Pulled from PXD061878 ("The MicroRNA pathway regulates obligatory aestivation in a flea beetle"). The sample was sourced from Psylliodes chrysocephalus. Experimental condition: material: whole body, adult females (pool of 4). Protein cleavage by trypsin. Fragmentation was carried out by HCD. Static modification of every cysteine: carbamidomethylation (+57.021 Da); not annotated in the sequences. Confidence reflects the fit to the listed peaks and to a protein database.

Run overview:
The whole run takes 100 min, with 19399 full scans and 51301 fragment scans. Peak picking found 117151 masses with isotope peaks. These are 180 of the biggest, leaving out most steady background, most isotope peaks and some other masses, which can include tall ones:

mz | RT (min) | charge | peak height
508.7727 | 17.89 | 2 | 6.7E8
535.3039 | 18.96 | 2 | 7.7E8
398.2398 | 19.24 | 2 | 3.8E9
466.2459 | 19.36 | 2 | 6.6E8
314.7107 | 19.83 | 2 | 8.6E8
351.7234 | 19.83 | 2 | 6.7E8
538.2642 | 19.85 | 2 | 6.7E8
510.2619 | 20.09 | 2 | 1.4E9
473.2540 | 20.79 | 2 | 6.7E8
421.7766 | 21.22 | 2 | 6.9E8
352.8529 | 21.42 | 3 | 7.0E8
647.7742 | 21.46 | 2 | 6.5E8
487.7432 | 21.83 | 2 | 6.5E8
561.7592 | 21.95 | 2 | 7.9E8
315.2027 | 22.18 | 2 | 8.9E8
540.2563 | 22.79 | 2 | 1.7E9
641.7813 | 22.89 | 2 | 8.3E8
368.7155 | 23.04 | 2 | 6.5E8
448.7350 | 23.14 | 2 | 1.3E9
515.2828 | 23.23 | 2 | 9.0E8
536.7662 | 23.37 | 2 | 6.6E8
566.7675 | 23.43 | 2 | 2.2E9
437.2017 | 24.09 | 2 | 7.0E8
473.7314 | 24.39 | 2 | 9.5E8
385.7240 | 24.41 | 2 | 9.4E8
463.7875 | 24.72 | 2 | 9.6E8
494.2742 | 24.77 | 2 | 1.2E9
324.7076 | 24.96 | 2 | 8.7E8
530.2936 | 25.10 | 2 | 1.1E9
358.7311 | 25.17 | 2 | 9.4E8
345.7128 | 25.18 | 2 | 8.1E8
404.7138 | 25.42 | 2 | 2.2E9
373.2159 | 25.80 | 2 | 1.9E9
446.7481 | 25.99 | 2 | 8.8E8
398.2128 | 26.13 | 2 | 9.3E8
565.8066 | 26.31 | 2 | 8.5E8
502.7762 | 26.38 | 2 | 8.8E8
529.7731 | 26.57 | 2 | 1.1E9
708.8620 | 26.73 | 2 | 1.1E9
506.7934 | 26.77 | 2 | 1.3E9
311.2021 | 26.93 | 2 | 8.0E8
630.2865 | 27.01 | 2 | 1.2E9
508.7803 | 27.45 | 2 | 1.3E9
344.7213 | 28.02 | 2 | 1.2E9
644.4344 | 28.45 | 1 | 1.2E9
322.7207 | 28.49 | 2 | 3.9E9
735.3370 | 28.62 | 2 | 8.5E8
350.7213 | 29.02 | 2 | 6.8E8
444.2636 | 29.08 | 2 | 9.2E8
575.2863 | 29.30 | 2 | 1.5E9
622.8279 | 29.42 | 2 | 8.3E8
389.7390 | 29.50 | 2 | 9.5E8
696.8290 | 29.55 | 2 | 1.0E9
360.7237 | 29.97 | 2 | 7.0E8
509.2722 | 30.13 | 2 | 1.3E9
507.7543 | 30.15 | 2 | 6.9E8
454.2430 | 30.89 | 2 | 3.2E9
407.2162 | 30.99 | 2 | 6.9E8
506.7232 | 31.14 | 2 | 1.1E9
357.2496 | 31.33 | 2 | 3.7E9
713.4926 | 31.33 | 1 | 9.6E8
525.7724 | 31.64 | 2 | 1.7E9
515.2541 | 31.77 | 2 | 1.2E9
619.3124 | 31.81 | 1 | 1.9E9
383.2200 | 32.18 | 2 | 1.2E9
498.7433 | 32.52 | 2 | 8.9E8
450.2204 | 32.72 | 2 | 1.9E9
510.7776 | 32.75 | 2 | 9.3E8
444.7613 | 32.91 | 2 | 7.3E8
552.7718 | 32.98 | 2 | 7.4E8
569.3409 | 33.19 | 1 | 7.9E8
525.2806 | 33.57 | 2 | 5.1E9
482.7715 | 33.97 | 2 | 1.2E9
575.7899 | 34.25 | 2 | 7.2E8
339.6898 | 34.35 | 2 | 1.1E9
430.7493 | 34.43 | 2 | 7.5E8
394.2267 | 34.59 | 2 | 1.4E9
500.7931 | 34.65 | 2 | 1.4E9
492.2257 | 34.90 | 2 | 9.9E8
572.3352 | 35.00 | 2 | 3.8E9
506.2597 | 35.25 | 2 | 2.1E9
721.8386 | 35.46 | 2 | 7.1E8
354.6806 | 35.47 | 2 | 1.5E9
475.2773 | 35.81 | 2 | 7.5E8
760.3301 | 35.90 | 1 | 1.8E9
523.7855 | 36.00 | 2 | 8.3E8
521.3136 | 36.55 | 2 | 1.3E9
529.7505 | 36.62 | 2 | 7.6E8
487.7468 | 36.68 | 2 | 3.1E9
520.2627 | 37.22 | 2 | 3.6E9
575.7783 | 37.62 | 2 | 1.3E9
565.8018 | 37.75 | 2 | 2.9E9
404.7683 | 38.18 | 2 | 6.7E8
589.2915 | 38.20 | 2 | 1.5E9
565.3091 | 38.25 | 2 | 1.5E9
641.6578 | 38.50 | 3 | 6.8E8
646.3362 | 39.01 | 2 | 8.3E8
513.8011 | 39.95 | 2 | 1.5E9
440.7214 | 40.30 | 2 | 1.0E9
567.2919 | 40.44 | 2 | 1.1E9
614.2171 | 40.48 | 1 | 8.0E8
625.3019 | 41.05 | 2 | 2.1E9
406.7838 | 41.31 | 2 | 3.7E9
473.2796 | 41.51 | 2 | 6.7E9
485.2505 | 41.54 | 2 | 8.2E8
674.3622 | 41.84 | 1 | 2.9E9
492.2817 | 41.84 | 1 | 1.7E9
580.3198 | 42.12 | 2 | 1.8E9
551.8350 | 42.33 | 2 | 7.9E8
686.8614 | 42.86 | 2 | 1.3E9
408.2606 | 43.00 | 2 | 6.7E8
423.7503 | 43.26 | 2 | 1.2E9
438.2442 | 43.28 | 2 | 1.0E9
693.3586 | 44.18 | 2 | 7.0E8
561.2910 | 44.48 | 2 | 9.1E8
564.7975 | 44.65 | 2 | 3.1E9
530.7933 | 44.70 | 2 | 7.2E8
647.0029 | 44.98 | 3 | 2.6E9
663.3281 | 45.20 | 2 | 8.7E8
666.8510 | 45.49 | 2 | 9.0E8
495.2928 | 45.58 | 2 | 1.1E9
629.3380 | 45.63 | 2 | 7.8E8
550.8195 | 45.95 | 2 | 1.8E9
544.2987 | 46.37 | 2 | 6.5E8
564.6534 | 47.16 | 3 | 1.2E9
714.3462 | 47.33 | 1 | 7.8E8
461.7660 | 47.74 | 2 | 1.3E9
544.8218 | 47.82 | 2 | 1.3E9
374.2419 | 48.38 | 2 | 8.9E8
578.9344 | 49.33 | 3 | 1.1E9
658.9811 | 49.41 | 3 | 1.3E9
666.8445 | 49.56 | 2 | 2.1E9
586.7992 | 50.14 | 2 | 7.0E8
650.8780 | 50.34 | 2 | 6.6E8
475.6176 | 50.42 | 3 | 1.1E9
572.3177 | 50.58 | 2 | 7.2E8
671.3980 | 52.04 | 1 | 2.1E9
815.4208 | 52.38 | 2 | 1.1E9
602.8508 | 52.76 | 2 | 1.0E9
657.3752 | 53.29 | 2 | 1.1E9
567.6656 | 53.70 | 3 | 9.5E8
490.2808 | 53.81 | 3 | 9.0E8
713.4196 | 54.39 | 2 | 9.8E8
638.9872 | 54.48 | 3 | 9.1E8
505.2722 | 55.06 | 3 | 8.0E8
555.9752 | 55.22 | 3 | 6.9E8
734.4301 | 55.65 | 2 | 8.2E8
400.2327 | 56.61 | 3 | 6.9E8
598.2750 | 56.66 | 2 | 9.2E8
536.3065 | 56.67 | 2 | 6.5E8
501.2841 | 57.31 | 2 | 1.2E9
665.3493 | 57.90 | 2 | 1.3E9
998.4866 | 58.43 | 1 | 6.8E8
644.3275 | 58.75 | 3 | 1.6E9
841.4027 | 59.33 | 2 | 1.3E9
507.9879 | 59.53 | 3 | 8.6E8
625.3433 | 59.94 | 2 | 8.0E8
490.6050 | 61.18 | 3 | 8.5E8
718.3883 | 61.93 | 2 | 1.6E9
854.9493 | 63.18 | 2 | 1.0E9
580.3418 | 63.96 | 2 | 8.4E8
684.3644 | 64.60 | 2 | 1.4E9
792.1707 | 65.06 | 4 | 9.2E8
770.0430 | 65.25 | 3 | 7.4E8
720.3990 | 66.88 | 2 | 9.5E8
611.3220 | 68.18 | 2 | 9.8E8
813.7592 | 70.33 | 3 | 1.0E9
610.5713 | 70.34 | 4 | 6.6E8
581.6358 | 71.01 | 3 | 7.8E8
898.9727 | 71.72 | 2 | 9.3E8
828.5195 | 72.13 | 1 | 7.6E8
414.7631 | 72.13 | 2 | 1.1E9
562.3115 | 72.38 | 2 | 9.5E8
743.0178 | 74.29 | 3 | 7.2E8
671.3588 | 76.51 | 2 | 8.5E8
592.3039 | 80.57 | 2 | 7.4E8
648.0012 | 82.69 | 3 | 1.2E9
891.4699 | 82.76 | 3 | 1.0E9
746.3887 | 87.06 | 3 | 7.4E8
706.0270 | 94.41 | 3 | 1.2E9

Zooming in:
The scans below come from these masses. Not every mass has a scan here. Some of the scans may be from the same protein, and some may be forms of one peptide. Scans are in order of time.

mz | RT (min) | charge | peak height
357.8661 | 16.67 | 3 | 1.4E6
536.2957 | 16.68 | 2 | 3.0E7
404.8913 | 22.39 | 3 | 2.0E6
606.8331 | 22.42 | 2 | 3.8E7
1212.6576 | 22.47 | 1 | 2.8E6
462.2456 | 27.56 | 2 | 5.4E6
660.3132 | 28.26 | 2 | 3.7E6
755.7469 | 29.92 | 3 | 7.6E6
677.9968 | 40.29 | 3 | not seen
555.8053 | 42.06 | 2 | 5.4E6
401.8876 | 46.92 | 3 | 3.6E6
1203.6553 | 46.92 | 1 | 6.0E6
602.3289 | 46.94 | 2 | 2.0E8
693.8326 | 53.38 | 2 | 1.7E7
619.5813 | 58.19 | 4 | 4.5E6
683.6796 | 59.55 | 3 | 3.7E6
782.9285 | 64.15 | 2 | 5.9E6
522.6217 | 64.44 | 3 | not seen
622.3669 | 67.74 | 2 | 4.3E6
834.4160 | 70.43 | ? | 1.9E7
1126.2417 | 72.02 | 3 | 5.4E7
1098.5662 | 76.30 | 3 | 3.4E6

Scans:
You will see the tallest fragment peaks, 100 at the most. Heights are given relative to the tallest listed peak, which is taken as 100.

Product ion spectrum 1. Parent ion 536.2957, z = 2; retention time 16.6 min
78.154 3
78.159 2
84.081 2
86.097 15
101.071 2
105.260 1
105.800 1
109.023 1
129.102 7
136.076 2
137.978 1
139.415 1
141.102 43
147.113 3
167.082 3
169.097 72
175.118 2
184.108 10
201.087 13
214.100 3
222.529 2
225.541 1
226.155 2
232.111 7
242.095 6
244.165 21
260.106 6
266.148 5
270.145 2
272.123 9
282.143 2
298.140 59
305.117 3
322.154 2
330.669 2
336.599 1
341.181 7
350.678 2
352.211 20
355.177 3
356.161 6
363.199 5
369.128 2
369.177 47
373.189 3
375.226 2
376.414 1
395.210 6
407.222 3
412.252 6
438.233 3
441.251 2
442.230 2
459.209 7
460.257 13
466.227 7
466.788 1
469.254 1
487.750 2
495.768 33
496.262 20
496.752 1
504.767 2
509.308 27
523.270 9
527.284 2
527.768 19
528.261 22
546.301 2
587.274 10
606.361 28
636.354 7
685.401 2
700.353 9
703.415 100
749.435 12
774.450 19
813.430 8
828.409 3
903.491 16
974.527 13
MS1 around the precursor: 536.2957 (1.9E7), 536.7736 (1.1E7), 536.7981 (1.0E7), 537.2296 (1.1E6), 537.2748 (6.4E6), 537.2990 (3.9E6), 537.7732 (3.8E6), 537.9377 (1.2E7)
Proposed sequence: PAEAPPPPAPK
Confidence in the match: 0.99
Source protein: Dihydrolipoyllysine-residue succinyltransferase component of 2-oxoglutarate dehydrogenase complex, mitochondrial (PSYICH_LOCUS15619, A0A9P0DBL7)
What each peak is: 703.415: y7; 169.097: b2; 298.140: b3; 369.177: b4; 141.102: a2; 606.361: y6; 509.308: y5; 244.165: y2; 352.211: y7 2+; 774.450: y8; 903.491: y9; 201.087: internal AE; 460.257: internal PPPPA; 974.527: y10; 272.123: internal AEA; 341.181: a4; 129.102: y1-H2O; 466.227: b5; 412.252: y4; 363.199: internal APPP; 266.148: internal APP; 438.233: a5; 147.113: y1; 270.145: a3; 226.155: y2-H2O; 84.081: imm(K-NH3); 527.284: precursor-H2O 2+

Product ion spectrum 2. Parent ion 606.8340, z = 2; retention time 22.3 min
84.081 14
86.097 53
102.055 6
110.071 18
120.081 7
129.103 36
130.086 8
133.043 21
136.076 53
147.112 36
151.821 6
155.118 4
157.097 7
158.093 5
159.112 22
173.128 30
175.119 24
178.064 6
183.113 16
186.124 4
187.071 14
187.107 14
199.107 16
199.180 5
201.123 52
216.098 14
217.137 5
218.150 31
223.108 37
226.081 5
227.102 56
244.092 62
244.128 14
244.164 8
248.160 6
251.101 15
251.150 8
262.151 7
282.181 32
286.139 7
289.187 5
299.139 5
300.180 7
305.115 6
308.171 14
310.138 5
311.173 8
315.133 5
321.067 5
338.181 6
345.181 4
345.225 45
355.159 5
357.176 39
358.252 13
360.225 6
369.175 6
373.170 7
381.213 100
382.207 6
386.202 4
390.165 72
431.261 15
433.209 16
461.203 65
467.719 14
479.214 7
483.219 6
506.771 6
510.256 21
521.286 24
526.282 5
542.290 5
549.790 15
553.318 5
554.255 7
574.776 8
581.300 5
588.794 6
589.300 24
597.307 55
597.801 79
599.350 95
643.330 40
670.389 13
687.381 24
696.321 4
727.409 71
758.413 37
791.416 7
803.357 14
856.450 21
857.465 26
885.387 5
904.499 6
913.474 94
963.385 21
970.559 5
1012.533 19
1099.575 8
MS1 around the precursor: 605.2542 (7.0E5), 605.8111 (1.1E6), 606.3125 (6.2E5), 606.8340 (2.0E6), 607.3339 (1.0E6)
Proposed sequence: LSVGEGAPAAAAAK
Confidence in the match: 0.99
Source protein: Dihydrolipoyllysine-residue succinyltransferase component of 2-oxoglutarate dehydrogenase complex, mitochondrial (PSYICH_LOCUS15619, A0A9P0DBL7)
What each peak is: 599.350: y7; 913.474: y11; 727.409: y9; 244.092: internal GEG; 86.097: imm(L/I); 201.123: b2; 129.103: y1-H2O; 147.112: y1; 282.181: b3-H2O; 218.150: y2; 173.128: a2; 856.450: y10; 1012.533: y12; 183.113: b2-H2O; 431.261: y5; 84.081: imm(K-NH3); 244.128: internal SVG; 670.389: y8; 130.086: y1-NH3; 1099.575: y13; 311.173: internal APAA; 300.180: y7 2+; 286.139: internal VGE; 373.170: internal SVGE; 102.055: imm(E); 382.207: internal PAAAA; 506.771: y12 2+; 360.225: y4; 226.081: internal GEG-H2O; 355.159: internal EGAP; 289.187: y3

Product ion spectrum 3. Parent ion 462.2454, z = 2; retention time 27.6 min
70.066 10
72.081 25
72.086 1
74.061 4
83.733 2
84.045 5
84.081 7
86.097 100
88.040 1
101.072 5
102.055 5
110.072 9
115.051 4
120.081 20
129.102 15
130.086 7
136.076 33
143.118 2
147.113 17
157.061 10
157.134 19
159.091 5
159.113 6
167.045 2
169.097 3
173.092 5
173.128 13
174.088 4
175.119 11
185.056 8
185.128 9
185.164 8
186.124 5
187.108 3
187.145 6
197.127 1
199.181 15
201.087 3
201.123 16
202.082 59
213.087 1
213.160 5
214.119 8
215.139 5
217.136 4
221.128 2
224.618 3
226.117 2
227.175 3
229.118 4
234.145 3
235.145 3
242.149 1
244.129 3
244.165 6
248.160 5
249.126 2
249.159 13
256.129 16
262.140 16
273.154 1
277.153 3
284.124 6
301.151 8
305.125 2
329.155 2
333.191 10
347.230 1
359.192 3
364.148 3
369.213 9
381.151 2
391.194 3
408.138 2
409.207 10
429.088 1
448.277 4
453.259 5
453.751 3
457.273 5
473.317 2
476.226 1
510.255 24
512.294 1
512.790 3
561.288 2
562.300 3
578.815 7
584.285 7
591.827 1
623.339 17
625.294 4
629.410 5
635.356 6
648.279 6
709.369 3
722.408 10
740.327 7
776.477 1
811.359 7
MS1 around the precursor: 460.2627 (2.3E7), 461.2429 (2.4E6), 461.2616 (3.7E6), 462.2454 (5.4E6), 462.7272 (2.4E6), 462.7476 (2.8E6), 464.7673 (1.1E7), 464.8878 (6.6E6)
Proposed sequence: SNVLTFDK
Confidence in the match: 0.99
Source protein: SAFB-like transcription modulator (PSYICH_LOCUS4544, A0A9P0CJP8)
What each peak is: 86.097: imm(L/I); 202.082: b2; 72.081: imm(V); 510.255: y4; 120.081: imm(F); 623.339: y5; 147.113: y1; 262.140: y2; 129.102: y1-H2O; 722.408: y6; 409.207: y3; 301.151: b3; 185.164: internal VL-CO; 185.056: b2-NH3; 214.119: internal NV; 84.081: imm(K-NH3); 130.086: y1-NH3; 187.145: internal LT-CO; 284.124: b3-NH3; 215.139: internal LT; 213.160: internal VL; 186.124: internal NV-CO; 174.088: a2; 74.061: imm(T); 391.194: y3-H2O; 244.129: y2-H2O; 364.148: internal TFD; 197.127: internal LT-H2O; 88.040: imm(D); 273.154: a3

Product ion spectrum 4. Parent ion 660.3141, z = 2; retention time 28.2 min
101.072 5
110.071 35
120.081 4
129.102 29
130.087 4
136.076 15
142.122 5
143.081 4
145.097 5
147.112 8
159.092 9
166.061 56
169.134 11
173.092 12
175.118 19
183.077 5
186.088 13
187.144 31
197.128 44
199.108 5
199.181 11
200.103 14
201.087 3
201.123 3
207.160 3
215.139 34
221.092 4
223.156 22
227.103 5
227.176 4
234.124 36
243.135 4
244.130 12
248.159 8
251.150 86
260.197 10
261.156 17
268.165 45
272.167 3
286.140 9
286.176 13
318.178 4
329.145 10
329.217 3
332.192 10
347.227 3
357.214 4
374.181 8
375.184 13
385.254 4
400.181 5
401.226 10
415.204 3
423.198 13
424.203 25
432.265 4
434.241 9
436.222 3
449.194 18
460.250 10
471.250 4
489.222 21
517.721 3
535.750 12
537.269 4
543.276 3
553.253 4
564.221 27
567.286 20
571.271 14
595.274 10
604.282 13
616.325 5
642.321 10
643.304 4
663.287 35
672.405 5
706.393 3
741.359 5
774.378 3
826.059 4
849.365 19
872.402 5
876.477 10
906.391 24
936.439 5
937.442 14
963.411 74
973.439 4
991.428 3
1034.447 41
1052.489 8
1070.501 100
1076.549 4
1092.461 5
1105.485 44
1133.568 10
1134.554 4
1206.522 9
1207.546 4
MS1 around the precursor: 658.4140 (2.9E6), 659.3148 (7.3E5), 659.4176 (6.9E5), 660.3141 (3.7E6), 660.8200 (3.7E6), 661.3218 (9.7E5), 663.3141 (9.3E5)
Proposed sequence: ITAAGGWVDCNR
Confidence in the match: 0.99
Source protein: protein-serine/threonine phosphatase (PSYICH_LOCUS3248, A0A9P0CF31)
What each peak is: 963.411: y8; 268.165: b3-H2O; 1105.485: y10; 197.128: b2-H2O; 1034.447: y9; 663.287: y5; 215.139: b2; 187.144: a2; 564.221: y4; 906.391: y7; 175.118: y1; 849.365: y6; 449.194: y3; 200.103: internal AAG; 186.088: internal AGG; 286.176: b3; 244.130: internal TAA; 1206.522: y11; 159.092: imm(W); 471.250: b6; 553.253: y10 2+; 357.214: b4; 517.721: y9 2+; 329.217: a4

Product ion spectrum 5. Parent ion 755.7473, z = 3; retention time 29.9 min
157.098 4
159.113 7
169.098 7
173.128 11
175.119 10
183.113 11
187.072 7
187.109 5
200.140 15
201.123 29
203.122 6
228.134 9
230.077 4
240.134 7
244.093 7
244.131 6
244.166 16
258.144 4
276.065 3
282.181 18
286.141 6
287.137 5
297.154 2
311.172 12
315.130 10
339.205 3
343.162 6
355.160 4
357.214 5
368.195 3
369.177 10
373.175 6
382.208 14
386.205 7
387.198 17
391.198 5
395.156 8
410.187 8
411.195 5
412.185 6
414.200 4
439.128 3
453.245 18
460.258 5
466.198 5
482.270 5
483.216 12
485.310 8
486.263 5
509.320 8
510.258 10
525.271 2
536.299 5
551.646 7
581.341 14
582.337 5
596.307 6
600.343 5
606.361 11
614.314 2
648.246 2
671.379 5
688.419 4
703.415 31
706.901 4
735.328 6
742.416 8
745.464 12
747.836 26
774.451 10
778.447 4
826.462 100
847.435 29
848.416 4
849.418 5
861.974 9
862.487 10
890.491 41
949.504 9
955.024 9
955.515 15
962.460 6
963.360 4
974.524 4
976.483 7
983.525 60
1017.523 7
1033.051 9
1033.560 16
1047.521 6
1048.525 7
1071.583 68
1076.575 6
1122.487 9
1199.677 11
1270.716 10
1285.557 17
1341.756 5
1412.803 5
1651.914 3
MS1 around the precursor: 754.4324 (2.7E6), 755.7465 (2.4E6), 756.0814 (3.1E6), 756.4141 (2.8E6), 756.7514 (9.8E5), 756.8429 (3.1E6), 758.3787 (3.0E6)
Against scan 2, the neutral mass is about 1052.57 Da heavier. The peaks in common include scan 2's b2. Shifted by that mass: that scan's y1 to 1199.677 (y12 here), y2 to 1270.716 (y13 here), y3 to 1341.756 (y14 here), y4 to 1412.803 (y15 here), y7 to 1651.914 (y18 here).
Proposed sequence: LSVGEGAPAAAAAKPAEAPPPPAPK
Confidence in the match: 0.99
Source protein: Dihydrolipoyllysine-residue succinyltransferase component of 2-oxoglutarate dehydrogenase complex, mitochondrial (PSYICH_LOCUS15619, A0A9P0DBL7)
What each peak is: 826.462: y18 2+; 1071.583: y11; 983.525: y22 2+; 890.491: y20 2+; 703.415: y7; 201.123: b2; 282.181: b3-H2O; 453.245: internal PAAAAA; 1033.560: y23 2+ iso1; 244.166: y2; 200.140: internal AK; 382.208: internal PAAAA; 311.172: internal APAA; 173.128: a2; 606.361: y6; 183.113: b2-H2O; 1199.677: y12; 369.177: internal PAEA; 1270.716: y13; 315.130: internal GEGA; 774.451: y8; 955.024: y21 2+; 1033.051: y23 2+; 861.974: y19 2+; 742.416: y16 2+; 240.134: internal APA; 187.072: internal GE; 159.113: internal SV-CO; 244.093: internal GEG; 169.098: internal AP; 373.175: internal SVGE; 1076.575: y24 2+; 244.131: internal SVG; 596.307: b7-H2O; 286.141: internal VGE; 343.162: internal VGEG; 486.263: b5; 187.109: internal SV; 1341.756: y14; 1412.803: y15; 536.299: y11 2+; 460.258: internal PPPPA; 600.343: y12 2+; 357.214: b4; 671.379: y14 2+; 355.160: internal EGAP; 974.524: y10; 706.901: y15 2+; 157.098: internal VG; 1651.914: y18; 339.205: b4-H2O; 614.314: b7; 525.271: b6-H2O; 297.154: internal GAPA

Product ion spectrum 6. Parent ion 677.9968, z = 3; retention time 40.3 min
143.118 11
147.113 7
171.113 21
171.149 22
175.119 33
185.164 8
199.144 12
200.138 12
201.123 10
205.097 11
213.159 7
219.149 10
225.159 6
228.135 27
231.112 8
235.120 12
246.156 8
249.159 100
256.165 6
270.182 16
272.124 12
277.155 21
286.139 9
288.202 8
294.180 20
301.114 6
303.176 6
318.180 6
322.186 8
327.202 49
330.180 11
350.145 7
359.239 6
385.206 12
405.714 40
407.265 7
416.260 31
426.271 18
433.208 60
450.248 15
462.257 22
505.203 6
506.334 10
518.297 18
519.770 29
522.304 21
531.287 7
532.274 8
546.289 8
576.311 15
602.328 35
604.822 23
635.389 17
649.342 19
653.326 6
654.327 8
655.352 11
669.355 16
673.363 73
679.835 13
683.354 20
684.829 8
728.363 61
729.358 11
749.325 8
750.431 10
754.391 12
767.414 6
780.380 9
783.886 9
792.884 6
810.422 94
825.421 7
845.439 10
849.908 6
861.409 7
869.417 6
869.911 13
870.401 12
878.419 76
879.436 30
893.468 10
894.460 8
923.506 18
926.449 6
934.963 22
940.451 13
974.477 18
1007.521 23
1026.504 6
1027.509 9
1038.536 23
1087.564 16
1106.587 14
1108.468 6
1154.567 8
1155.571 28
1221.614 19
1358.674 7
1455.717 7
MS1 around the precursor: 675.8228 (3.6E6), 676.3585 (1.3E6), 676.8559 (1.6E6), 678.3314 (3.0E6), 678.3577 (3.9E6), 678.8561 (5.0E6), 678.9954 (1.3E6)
Proposed sequence: YLGNEPHDVQEDIYLAR
Confidence in the match: 0.99
Source protein: Uncharacterized protein (PSYICH_LOCUS5404, A0A9P0CRH0)
What each peak is: 249.159: a2; 878.419: y15 2+; 728.363: y12 2+; 175.119: y1; 1007.521: y8; 934.963: y16 2+; 277.155: b2; 522.304: y4; 1221.614: y10; 635.389: y5; 1106.587: y9; 679.835: y11 2+; 869.911: y15-NH3 2+; 783.886: y13-H2O 2+; 246.156: y2; 350.145: internal PHD; 1358.674: y11; 1455.717: y12; 359.239: y3; 869.417: y15-H2O 2+; 849.908: y14 2+; 792.884: y13 2+; 926.449: y16-NH3 2+; 301.114: internal GNE
Looks chimeric with: FGIDIHAADIQR [z=2] - 205.097: b2; 303.176: y2; 318.180: b3; 416.260: y3; 433.208: b4; 531.287: y4; 546.289: b5; 602.328: y5; 673.363: y6; 683.354: b6; 754.391: b7; 810.422: y7; 825.421: b8; 923.506: y8; 940.451: b9; 1038.536: y9

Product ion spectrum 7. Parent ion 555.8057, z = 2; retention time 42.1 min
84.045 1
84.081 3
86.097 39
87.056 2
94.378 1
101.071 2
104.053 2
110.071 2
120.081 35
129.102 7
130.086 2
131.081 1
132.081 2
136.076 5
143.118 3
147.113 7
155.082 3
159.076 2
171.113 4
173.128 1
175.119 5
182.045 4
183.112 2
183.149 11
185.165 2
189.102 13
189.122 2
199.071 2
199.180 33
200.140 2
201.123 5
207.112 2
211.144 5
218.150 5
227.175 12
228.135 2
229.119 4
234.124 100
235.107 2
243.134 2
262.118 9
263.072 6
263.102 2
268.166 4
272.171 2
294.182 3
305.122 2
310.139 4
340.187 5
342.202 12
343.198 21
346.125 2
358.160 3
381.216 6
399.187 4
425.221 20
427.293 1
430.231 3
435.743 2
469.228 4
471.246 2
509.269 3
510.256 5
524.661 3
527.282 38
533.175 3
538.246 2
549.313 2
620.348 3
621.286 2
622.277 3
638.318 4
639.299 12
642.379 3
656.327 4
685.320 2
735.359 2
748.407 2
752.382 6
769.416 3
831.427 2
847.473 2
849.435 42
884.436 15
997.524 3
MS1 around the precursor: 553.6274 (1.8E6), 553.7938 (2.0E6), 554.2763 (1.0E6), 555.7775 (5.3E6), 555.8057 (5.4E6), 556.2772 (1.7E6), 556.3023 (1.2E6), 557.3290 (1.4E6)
Proposed sequence: LLDLEPPDAK
Confidence in the match: 0.99
Source protein: Uncharacterized protein (PSYICH_LOCUS5404, A0A9P0CRH0)
What each peak is: 86.097: imm(L/I); 527.282: y5; 199.180: a2; 884.436: y8; 342.202: b3; 227.175: b2; 639.299: y6-NH3; 129.102: y1-H2O; 147.113: y1; 752.382: y7-NH3; 201.123: y2-NH3; 510.256: y5-NH3; 340.187: internal LEP; 218.150: y2; 656.327: y6; 310.139: internal PPD; 638.318: y6-H2O; 358.160: internal DLE; 509.269: y5-H2O; 84.081: imm(K-NH3); 997.524: y9; 769.416: y7; 430.231: y4; 130.086: y1-NH3; 471.246: internal LDLE; 200.140: y2-H2O; 84.045: imm(E-H2O)

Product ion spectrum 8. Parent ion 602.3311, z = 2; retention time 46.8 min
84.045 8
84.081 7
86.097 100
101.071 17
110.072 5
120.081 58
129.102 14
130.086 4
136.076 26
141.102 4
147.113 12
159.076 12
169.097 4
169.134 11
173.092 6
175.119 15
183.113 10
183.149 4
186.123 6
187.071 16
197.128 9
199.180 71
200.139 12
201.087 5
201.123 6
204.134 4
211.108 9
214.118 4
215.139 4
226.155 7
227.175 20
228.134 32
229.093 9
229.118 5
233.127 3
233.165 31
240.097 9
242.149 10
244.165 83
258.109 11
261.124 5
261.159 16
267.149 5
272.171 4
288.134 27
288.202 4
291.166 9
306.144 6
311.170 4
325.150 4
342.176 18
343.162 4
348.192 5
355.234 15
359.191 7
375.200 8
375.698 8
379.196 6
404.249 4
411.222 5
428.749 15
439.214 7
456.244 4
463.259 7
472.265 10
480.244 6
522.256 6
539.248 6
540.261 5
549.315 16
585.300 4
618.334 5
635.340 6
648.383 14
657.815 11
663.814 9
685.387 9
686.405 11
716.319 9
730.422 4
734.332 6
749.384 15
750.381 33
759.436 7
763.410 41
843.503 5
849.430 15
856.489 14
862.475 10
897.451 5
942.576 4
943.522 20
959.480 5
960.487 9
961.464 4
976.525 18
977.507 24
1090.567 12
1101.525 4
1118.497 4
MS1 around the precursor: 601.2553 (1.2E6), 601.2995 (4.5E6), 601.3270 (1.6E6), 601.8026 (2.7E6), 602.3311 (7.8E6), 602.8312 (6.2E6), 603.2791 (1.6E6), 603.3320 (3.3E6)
Proposed sequence: LIQVDLYDPK
Confidence in the match: 0.90
Source protein: Lipase domain-containing protein (PSYICH_LOCUS8696, A0A9P0GFC2)
What each peak is: 86.097: imm(L/I); 244.165: y2; 199.180: a2; 136.076: imm(Y); 227.175: b2; 101.071: imm(Q); 849.430: y7; 355.234: b3; 129.102: y1-H2O; 147.113: y1; 1090.567: y9; 84.045: imm(Q-NH3); 84.081: imm(K-NH3); 359.191: y3; 226.155: y2-H2O; 480.244: y8-H2O 2+; 522.256: y4; 635.340: y5; 959.480: y8-H2O; 130.086: y1-NH3; 343.162: internal QVD; 456.244: internal IQVD
Looks chimeric with: INNVDVFNLR [z=2] - 175.119: y1; 228.134: b2; 288.202: y2; 342.176: b3; 549.315: y4; 648.383: y5; 763.410: y6; 862.475: y7; 976.525: y8

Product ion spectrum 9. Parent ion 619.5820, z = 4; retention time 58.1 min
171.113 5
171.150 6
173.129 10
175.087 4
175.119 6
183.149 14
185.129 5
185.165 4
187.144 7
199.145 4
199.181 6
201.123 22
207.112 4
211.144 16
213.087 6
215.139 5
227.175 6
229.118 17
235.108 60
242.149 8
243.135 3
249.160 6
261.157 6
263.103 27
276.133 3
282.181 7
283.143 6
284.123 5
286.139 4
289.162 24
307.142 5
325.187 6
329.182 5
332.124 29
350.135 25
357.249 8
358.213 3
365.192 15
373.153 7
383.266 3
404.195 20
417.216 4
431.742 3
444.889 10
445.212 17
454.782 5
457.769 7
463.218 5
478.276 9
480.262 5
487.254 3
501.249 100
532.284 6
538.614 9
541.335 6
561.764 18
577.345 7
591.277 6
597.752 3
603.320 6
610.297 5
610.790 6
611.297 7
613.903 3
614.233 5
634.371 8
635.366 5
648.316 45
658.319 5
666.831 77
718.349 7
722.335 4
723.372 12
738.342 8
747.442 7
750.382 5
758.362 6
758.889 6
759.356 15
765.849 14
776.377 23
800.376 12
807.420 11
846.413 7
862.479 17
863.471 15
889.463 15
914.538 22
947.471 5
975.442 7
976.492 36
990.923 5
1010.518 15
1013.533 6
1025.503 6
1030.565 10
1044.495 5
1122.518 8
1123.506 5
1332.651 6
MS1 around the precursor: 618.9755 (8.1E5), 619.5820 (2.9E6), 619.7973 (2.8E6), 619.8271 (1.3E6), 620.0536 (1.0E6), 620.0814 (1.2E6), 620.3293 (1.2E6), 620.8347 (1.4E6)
Proposed sequence: LNHIVGLDPALPLFEQADKDNR
Confidence in the match: 0.98
Source protein: Lipase domain-containing protein (PSYICH_LOCUS8696, A0A9P0GFC2)
What each peak is: 666.831: y11 2+; 289.162: y2; 561.764: y9 2+; 862.479: b8; 365.192: b3; 723.372: y12 2+; 807.420: y14 2+; 1030.565: b10; 444.889: y11 3+; 478.276: b4; 538.614: y14 3+; 1122.518: y9; 634.371: b6; 846.413: y7; 747.442: b7; 718.349: y6; 577.345: b5; 282.181: internal PAL; 975.442: y8; 532.284: y4; 1332.651: y11; 175.119: y1; 1013.533: b10-NH3; 758.889: y13 2+; 658.319: y11-NH3 2+; 284.123: internal DPA; 750.382: y13-NH3 2+; 286.139: internal GLD; 487.254: internal PLFE; 358.213: internal PLF; 431.742: b8 2+; 383.266: internal IVGL
Looks chimeric with: DFSLQFPPCK [z=2] - 263.103: b2; 307.142: y2; 350.135: b3; 404.195: y3; 463.218: b4; 501.249: y4; 591.277: b5; 648.316: y5; 738.342: b6; 776.377: y6; 889.463: y7; 976.492: y8

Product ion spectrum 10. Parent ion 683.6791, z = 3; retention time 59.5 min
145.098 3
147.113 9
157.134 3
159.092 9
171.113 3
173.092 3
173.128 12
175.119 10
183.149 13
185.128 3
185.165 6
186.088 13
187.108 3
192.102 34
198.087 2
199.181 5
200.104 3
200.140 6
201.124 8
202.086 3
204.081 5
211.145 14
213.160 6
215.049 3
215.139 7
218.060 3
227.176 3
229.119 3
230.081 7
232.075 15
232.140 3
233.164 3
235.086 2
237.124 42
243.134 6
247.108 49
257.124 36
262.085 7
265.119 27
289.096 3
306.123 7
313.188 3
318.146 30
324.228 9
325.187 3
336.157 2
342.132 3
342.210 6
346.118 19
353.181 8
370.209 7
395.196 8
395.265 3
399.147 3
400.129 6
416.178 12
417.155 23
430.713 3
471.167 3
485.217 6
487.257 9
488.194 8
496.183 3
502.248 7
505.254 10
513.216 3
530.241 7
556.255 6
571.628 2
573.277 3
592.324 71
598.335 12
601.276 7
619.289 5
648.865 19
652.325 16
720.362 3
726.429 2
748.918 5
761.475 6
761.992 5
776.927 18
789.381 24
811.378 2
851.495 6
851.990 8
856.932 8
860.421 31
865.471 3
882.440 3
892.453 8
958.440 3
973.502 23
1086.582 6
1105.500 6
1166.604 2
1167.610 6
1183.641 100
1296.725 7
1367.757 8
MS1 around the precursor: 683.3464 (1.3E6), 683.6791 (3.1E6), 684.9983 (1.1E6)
Proposed sequence: YTACGQALPIIAHFCLGR as its M+1 isotope
Confidence in the match: 0.99
Source protein: Major facilitator superfamily associated domain-containing protein (PSYICH_LOCUS7215, A0A9P0GDL6)
What each peak is: 1183.641: y10; 592.324: y10 2+; 247.108: b2-H2O; 237.124: a2; 257.124: internal GQA; 860.421: y7; 318.146: b3-H2O; 265.119: b2; 789.381: y6; 417.155: internal ACGQ; 973.502: y8; 346.118: internal CGQ; 648.865: y11 2+; 776.927: y14 2+; 652.325: y5; 232.075: internal AC; 211.145: internal LP; 186.088: internal GQ; 183.149: internal LP-CO; 505.254: y4; 175.119: y1; 487.257: y8 2+; 324.228: internal LPI; 892.453: y16 2+; 856.932: y15 2+; 395.196: y6 2+; 1367.757: y12; 1296.725: y11; 370.209: internal GQAL; 1086.582: y9; 1167.610: y10-NH3 iso1; 199.181: internal II-CO; 204.081: internal AC-CO; 232.140: y2; 173.092: internal TA; 395.265: internal ALPI; 313.188: internal QAL; 171.113: internal LG; 157.134: internal AL-CO; 145.098: internal TA-CO; 227.176: internal II; 496.183: b4; 200.104: internal QA; 430.713: y7 2+; 185.128: internal AL; 289.096: internal ACG; 218.060: internal CG; 336.157: b3; 1166.604: y10-NH3; 571.628: y15 3+

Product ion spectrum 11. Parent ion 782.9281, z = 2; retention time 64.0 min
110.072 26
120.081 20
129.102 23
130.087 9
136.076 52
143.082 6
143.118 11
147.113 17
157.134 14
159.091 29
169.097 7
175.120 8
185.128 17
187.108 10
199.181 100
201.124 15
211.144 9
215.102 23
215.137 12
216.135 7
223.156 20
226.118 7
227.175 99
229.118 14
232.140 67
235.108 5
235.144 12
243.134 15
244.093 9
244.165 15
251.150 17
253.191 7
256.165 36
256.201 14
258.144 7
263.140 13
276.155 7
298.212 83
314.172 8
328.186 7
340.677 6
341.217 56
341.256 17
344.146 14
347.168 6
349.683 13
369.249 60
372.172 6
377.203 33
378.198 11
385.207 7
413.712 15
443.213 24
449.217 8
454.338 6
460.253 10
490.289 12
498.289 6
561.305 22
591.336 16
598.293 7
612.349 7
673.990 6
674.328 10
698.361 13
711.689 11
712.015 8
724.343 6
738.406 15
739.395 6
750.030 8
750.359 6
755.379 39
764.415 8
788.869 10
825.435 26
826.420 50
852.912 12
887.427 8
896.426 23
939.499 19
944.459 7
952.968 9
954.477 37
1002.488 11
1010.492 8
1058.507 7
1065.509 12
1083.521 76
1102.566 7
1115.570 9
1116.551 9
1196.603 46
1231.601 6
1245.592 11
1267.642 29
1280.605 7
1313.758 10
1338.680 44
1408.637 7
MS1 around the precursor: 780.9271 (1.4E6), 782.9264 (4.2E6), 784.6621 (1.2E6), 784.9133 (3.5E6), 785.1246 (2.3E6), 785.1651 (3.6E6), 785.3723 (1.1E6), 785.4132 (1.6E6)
Proposed sequence: LLAAIEESFTITEK
Confidence in the match: 0.99
Source protein: GST C-terminal domain-containing protein (PSYICH_LOCUS14831, A0A9P0D456)
What each peak is: 199.181: a2; 227.175: b2; 298.212: b3; 1083.521: y9; 369.249: b4; 1196.603: y10; 1338.680: y12; 954.477: y8; 256.165: internal LAA; 377.203: y3; 1267.642: y11; 825.435: y7; 443.213: internal AIEE; 129.102: y1-H2O; 120.081: imm(F); 341.256: a4; 147.113: y1; 591.336: y5; 738.406: y6; 1065.509: y9-H2O; 490.289: y4; 130.087: y1-NH3; 314.172: internal AIE; 258.144: y2-H2O; 385.207: internal AAIE; 276.155: y2

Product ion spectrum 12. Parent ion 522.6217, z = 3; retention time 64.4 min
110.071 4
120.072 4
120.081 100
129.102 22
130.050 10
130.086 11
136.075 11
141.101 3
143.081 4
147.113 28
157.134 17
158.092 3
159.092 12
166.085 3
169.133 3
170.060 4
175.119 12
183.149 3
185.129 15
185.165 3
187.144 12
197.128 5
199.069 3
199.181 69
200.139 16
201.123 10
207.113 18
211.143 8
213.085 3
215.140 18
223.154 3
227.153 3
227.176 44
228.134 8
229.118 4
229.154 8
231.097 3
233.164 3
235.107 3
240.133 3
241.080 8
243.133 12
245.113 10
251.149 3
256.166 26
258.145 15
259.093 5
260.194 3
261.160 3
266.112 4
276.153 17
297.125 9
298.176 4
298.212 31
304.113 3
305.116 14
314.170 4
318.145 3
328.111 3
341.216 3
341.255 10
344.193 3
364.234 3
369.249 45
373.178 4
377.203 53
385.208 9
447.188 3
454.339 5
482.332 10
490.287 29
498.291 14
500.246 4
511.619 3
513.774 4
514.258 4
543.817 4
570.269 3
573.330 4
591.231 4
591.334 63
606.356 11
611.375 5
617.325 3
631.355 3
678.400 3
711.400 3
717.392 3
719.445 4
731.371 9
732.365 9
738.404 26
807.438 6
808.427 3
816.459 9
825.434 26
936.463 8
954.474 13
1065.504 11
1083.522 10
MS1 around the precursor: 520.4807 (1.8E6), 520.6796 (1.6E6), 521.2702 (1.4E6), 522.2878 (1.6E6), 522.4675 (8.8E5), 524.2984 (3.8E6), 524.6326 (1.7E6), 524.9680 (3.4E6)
Proposed sequence: LLAAIEESFTITEK as its M+1 isotope
Confidence in the match: 0.99
Source protein: GST C-terminal domain-containing protein (PSYICH_LOCUS14831, A0A9P0D456)
What each peak is: 120.081: imm(F); 199.181: a2; 591.334: y5; 377.203: y3; 369.249: b4; 227.176: b2; 298.212: b3; 490.287: y4; 147.113: y1; 256.166: internal LAA; 738.404: y6; 825.434: y7; 129.102: y1-H2O; 207.113: internal SF-CO; 215.140: internal TI; 276.153: y2; 157.134: internal LA-CO; 258.145: y2-H2O; 185.129: internal LA; 954.474: y8; 187.144: internal TI-CO; 243.133: internal IE; 1065.504: y9-H2O; 130.086: y1-NH3; 482.332: b5; 341.255: a4; 1083.522: y9; 385.208: internal AAIE; 936.463: y8-H2O; 241.080: internal EE-H2O; 259.093: internal EE; 611.375: b6; 197.128: internal TI-H2O; 454.339: a5; 314.170: internal AIE; 143.081: internal AA; 235.107: internal SF; 231.097: internal TE; 213.085: internal TE-H2O

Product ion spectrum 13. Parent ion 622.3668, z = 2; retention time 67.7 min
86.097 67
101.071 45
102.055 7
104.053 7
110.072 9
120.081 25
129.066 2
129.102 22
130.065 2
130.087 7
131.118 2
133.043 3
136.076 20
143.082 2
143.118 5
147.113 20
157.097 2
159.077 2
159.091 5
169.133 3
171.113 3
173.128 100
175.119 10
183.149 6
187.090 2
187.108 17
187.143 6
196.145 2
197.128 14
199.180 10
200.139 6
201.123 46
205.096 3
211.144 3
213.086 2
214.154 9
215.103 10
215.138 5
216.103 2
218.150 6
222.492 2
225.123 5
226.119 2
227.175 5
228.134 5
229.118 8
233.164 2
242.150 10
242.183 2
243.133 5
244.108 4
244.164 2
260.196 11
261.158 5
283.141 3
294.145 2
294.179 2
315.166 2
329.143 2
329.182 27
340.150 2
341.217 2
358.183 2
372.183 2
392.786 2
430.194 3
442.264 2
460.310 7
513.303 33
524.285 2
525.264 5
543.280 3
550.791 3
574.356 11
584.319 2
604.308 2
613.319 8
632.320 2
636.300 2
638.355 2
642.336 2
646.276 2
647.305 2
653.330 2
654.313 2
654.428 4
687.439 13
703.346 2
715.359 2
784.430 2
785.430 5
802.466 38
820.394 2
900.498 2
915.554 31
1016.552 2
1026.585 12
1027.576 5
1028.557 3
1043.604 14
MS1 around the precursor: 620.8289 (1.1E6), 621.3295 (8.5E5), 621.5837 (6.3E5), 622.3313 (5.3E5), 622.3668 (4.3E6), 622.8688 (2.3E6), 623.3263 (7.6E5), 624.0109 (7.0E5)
Proposed sequence: SLQIDLNSILK
Confidence in the match: 0.99
Source protein: Cullin family profile domain-containing protein (PSYICH_LOCUS12925, A0A9P0D1P0)
What each peak is: 173.128: a2; 86.097: imm(L/I); 201.123: b2; 101.071: imm(Q); 802.466: y7; 513.303: y9-H2O 2+; 915.554: y8; 329.182: b3; 129.102: y1-H2O; 147.113: y1; 1043.604: y9; 687.439: y6; 1026.585: y9-NH3; 260.196: y2; 574.356: y5; 242.150: internal LQ; 199.180: internal IL-CO; 214.154: internal LQ-CO; 229.118: internal ID; 460.310: y4; 130.087: y1-NH3; 200.139: internal LN-CO; 228.134: internal LN; 785.430: y7-NH3; 227.175: internal IL; 430.194: internal DLNS; 442.264: b4; 784.430: b7; 315.166: internal LNS

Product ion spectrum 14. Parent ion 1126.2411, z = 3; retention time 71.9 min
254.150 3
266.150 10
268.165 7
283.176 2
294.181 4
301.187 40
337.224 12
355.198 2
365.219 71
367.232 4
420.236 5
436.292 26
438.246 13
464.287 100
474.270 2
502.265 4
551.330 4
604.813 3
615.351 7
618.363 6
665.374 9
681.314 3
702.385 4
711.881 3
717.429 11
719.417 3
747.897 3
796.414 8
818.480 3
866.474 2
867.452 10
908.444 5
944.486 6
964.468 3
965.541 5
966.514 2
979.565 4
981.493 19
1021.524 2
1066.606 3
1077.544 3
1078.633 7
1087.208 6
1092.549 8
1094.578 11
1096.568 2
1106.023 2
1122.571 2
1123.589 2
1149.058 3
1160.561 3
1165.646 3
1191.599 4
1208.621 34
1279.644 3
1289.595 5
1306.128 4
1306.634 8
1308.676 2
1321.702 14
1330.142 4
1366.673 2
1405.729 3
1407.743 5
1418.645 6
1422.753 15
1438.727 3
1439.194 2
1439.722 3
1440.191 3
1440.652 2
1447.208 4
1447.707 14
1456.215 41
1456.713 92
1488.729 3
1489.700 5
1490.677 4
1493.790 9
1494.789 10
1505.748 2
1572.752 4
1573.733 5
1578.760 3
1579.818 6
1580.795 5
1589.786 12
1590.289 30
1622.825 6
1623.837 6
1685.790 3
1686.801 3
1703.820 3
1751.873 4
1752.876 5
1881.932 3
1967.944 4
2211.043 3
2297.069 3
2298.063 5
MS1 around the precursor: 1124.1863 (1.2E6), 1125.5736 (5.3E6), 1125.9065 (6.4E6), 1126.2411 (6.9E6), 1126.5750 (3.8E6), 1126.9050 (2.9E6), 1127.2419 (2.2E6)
Proposed sequence: unidentified

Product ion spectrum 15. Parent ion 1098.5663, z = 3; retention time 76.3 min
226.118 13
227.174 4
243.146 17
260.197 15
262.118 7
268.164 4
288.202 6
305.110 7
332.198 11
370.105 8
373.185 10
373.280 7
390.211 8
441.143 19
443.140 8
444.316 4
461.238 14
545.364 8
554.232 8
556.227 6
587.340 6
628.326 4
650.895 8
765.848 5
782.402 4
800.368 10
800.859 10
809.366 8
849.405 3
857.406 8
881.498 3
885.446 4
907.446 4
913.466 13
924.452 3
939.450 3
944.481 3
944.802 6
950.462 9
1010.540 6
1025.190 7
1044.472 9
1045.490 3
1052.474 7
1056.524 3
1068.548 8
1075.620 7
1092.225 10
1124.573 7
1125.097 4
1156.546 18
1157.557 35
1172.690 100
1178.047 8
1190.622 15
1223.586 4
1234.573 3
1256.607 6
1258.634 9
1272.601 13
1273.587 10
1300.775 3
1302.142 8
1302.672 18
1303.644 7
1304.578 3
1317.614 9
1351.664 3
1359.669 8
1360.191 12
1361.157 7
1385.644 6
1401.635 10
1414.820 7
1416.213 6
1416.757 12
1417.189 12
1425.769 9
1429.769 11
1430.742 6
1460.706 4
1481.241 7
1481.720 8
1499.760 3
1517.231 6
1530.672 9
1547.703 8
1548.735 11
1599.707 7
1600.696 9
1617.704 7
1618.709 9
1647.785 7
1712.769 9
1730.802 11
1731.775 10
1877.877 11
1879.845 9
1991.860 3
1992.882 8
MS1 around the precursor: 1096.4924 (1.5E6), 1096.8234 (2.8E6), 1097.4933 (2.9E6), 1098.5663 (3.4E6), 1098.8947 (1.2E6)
Proposed sequence: AFLELDSHMLDEESLFNKPSGTTAITALIK as its M+2 isotope
Confidence in the match: 0.60
Runners-up: AFLELDSHMLDEESLFN(+0.98)KPSGTTAITALIK as its M+1 isotope (0.40)
The extra dalton could be deamidation or an isotope peak.
Source protein: protein-serine/threonine phosphatase (PSYICH_LOCUS3248, A0A9P0CF31)
What each peak is under the best match: 1172.690: y12; 1157.557: b10; 243.146: internal NK; 260.197: y2; 461.238: b4; 1272.601: b11; 332.198: b3; 1877.877: b16; 1730.802: b15; 1092.225: precursor-NH3 3+; 1273.587: b23-NH3 2+; 800.368: b14-H2O 2+; 1401.635: b12; 1258.634: y23 2+; 1712.769: b15-H2O; 1317.614: b24 2+; 1530.672: b13; 1044.472: b9; 1618.709: b14 iso1; 390.211: internal FNK; 1359.669: y25 2+; 545.364: y5; 809.366: b14 2+; 650.895: y13 2+; 262.118: internal FN; 1599.707: b14-H2O; 1617.704: b14; 1075.620: y11; 373.280: y3; 1414.820: y14; 1025.190: y28 3+; 1416.213: y26 2+; 1010.540: y19 2+; 765.848: b13 2+; 227.174: internal LI; 444.316: y4; 939.450: b16 2+; 1300.775: y13; 881.498: y17 2+

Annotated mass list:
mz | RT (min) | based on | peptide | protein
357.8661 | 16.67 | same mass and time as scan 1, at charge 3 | PAEAPPPPAPK | Dihydrolipoyllysine-residue succinyltransferase component of 2-oxoglutarate dehydrogenase complex, mitochondrial (A0A9P0DBL7)
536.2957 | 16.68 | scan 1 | PAEAPPPPAPK | Dihydrolipoyllysine-residue succinyltransferase component of 2-oxoglutarate dehydrogenase complex, mitochondrial (A0A9P0DBL7)
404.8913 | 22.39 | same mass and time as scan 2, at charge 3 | LSVGEGAPAAAAAK | Dihydrolipoyllysine-residue succinyltransferase component of 2-oxoglutarate dehydrogenase complex, mitochondrial (A0A9P0DBL7)
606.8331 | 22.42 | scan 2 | LSVGEGAPAAAAAK | Dihydrolipoyllysine-residue succinyltransferase component of 2-oxoglutarate dehydrogenase complex, mitochondrial (A0A9P0DBL7)
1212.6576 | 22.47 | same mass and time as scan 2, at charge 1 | LSVGEGAPAAAAAK | Dihydrolipoyllysine-residue succinyltransferase component of 2-oxoglutarate dehydrogenase complex, mitochondrial (A0A9P0DBL7)
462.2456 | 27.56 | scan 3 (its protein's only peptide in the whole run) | SNVLTFDK | SAFB-like transcription modulator (A0A9P0CJP8) (rests on one peptide)
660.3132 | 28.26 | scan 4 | ITAAGGWVDCNR | protein-serine/threonine phosphatase (A0A9P0CF31)
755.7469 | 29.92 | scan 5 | LSVGEGAPAAAAAKPAEAPPPPAPK | Dihydrolipoyllysine-residue succinyltransferase component of 2-oxoglutarate dehydrogenase complex, mitochondrial (A0A9P0DBL7)
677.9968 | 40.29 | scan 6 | YLGNEPHDVQEDIYLAR | Uncharacterized protein (A0A9P0CRH0)
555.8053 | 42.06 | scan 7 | LLDLEPPDAK | Uncharacterized protein (A0A9P0CRH0)
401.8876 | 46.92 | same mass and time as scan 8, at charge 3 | LIQVDLYDPK | Lipase domain-containing protein (A0A9P0GFC2)
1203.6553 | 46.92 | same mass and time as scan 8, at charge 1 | LIQVDLYDPK | Lipase domain-containing protein (A0A9P0GFC2)
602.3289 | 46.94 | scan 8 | LIQVDLYDPK | Lipase domain-containing protein (A0A9P0GFC2)
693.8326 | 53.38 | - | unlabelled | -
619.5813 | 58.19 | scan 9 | LNHIVGLDPALPLFEQADKDNR | Lipase domain-containing protein (A0A9P0GFC2)
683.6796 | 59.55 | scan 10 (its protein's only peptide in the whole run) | YTACGQALPIIAHFCLGR as its M+1 isotope | Major facilitator superfamily associated domain-containing protein (A0A9P0GDL6) (rests on one peptide)
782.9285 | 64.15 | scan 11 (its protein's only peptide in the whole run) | LLAAIEESFTITEK | GST C-terminal domain-containing protein (A0A9P0D456) (rests on one peptide)
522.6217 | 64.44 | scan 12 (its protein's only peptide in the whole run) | LLAAIEESFTITEK as its M+1 isotope | GST C-terminal domain-containing protein (A0A9P0D456) (rests on one peptide)
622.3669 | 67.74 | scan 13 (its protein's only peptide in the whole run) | SLQIDLNSILK | Cullin family profile domain-containing protein (A0A9P0D1P0) (rests on one peptide)
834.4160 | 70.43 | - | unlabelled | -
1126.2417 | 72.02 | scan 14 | unlabelled | -
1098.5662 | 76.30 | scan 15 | AFLELDSHMLDEESLFNKPSGTTAITALIK as its M+2 isotope (uncertain) | protein-serine/threonine phosphatase (A0A9P0CF31)

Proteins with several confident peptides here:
- Scans 1, 2 and 5: 3 peptides of Dihydrolipoyllysine-residue succinyltransferase component of 2-oxoglutarate dehydrogenase complex, mitochondrial (PSYICH_LOCUS15619, A0A9P0DBL7). These scans cover residues 153-177 of its 479 residues.
- Scans 4 and 15: 2 peptides of protein-serine/threonine phosphatase (PSYICH_LOCUS3248, A0A9P0CF31). These scans cover residues 96-125 and 165-176 of its 317 residues.
- Scans 6 and 7: 2 peptides of Uncharacterized protein (PSYICH_LOCUS5404, A0A9P0CRH0). These scans cover residues 24-33 and 58-74 of its 453 residues.
- Scans 8 and 9: 2 peptides of Lipase domain-containing protein (PSYICH_LOCUS8696, A0A9P0GFC2). These scans cover residues 44-53 and 165-186 of its 303 residues.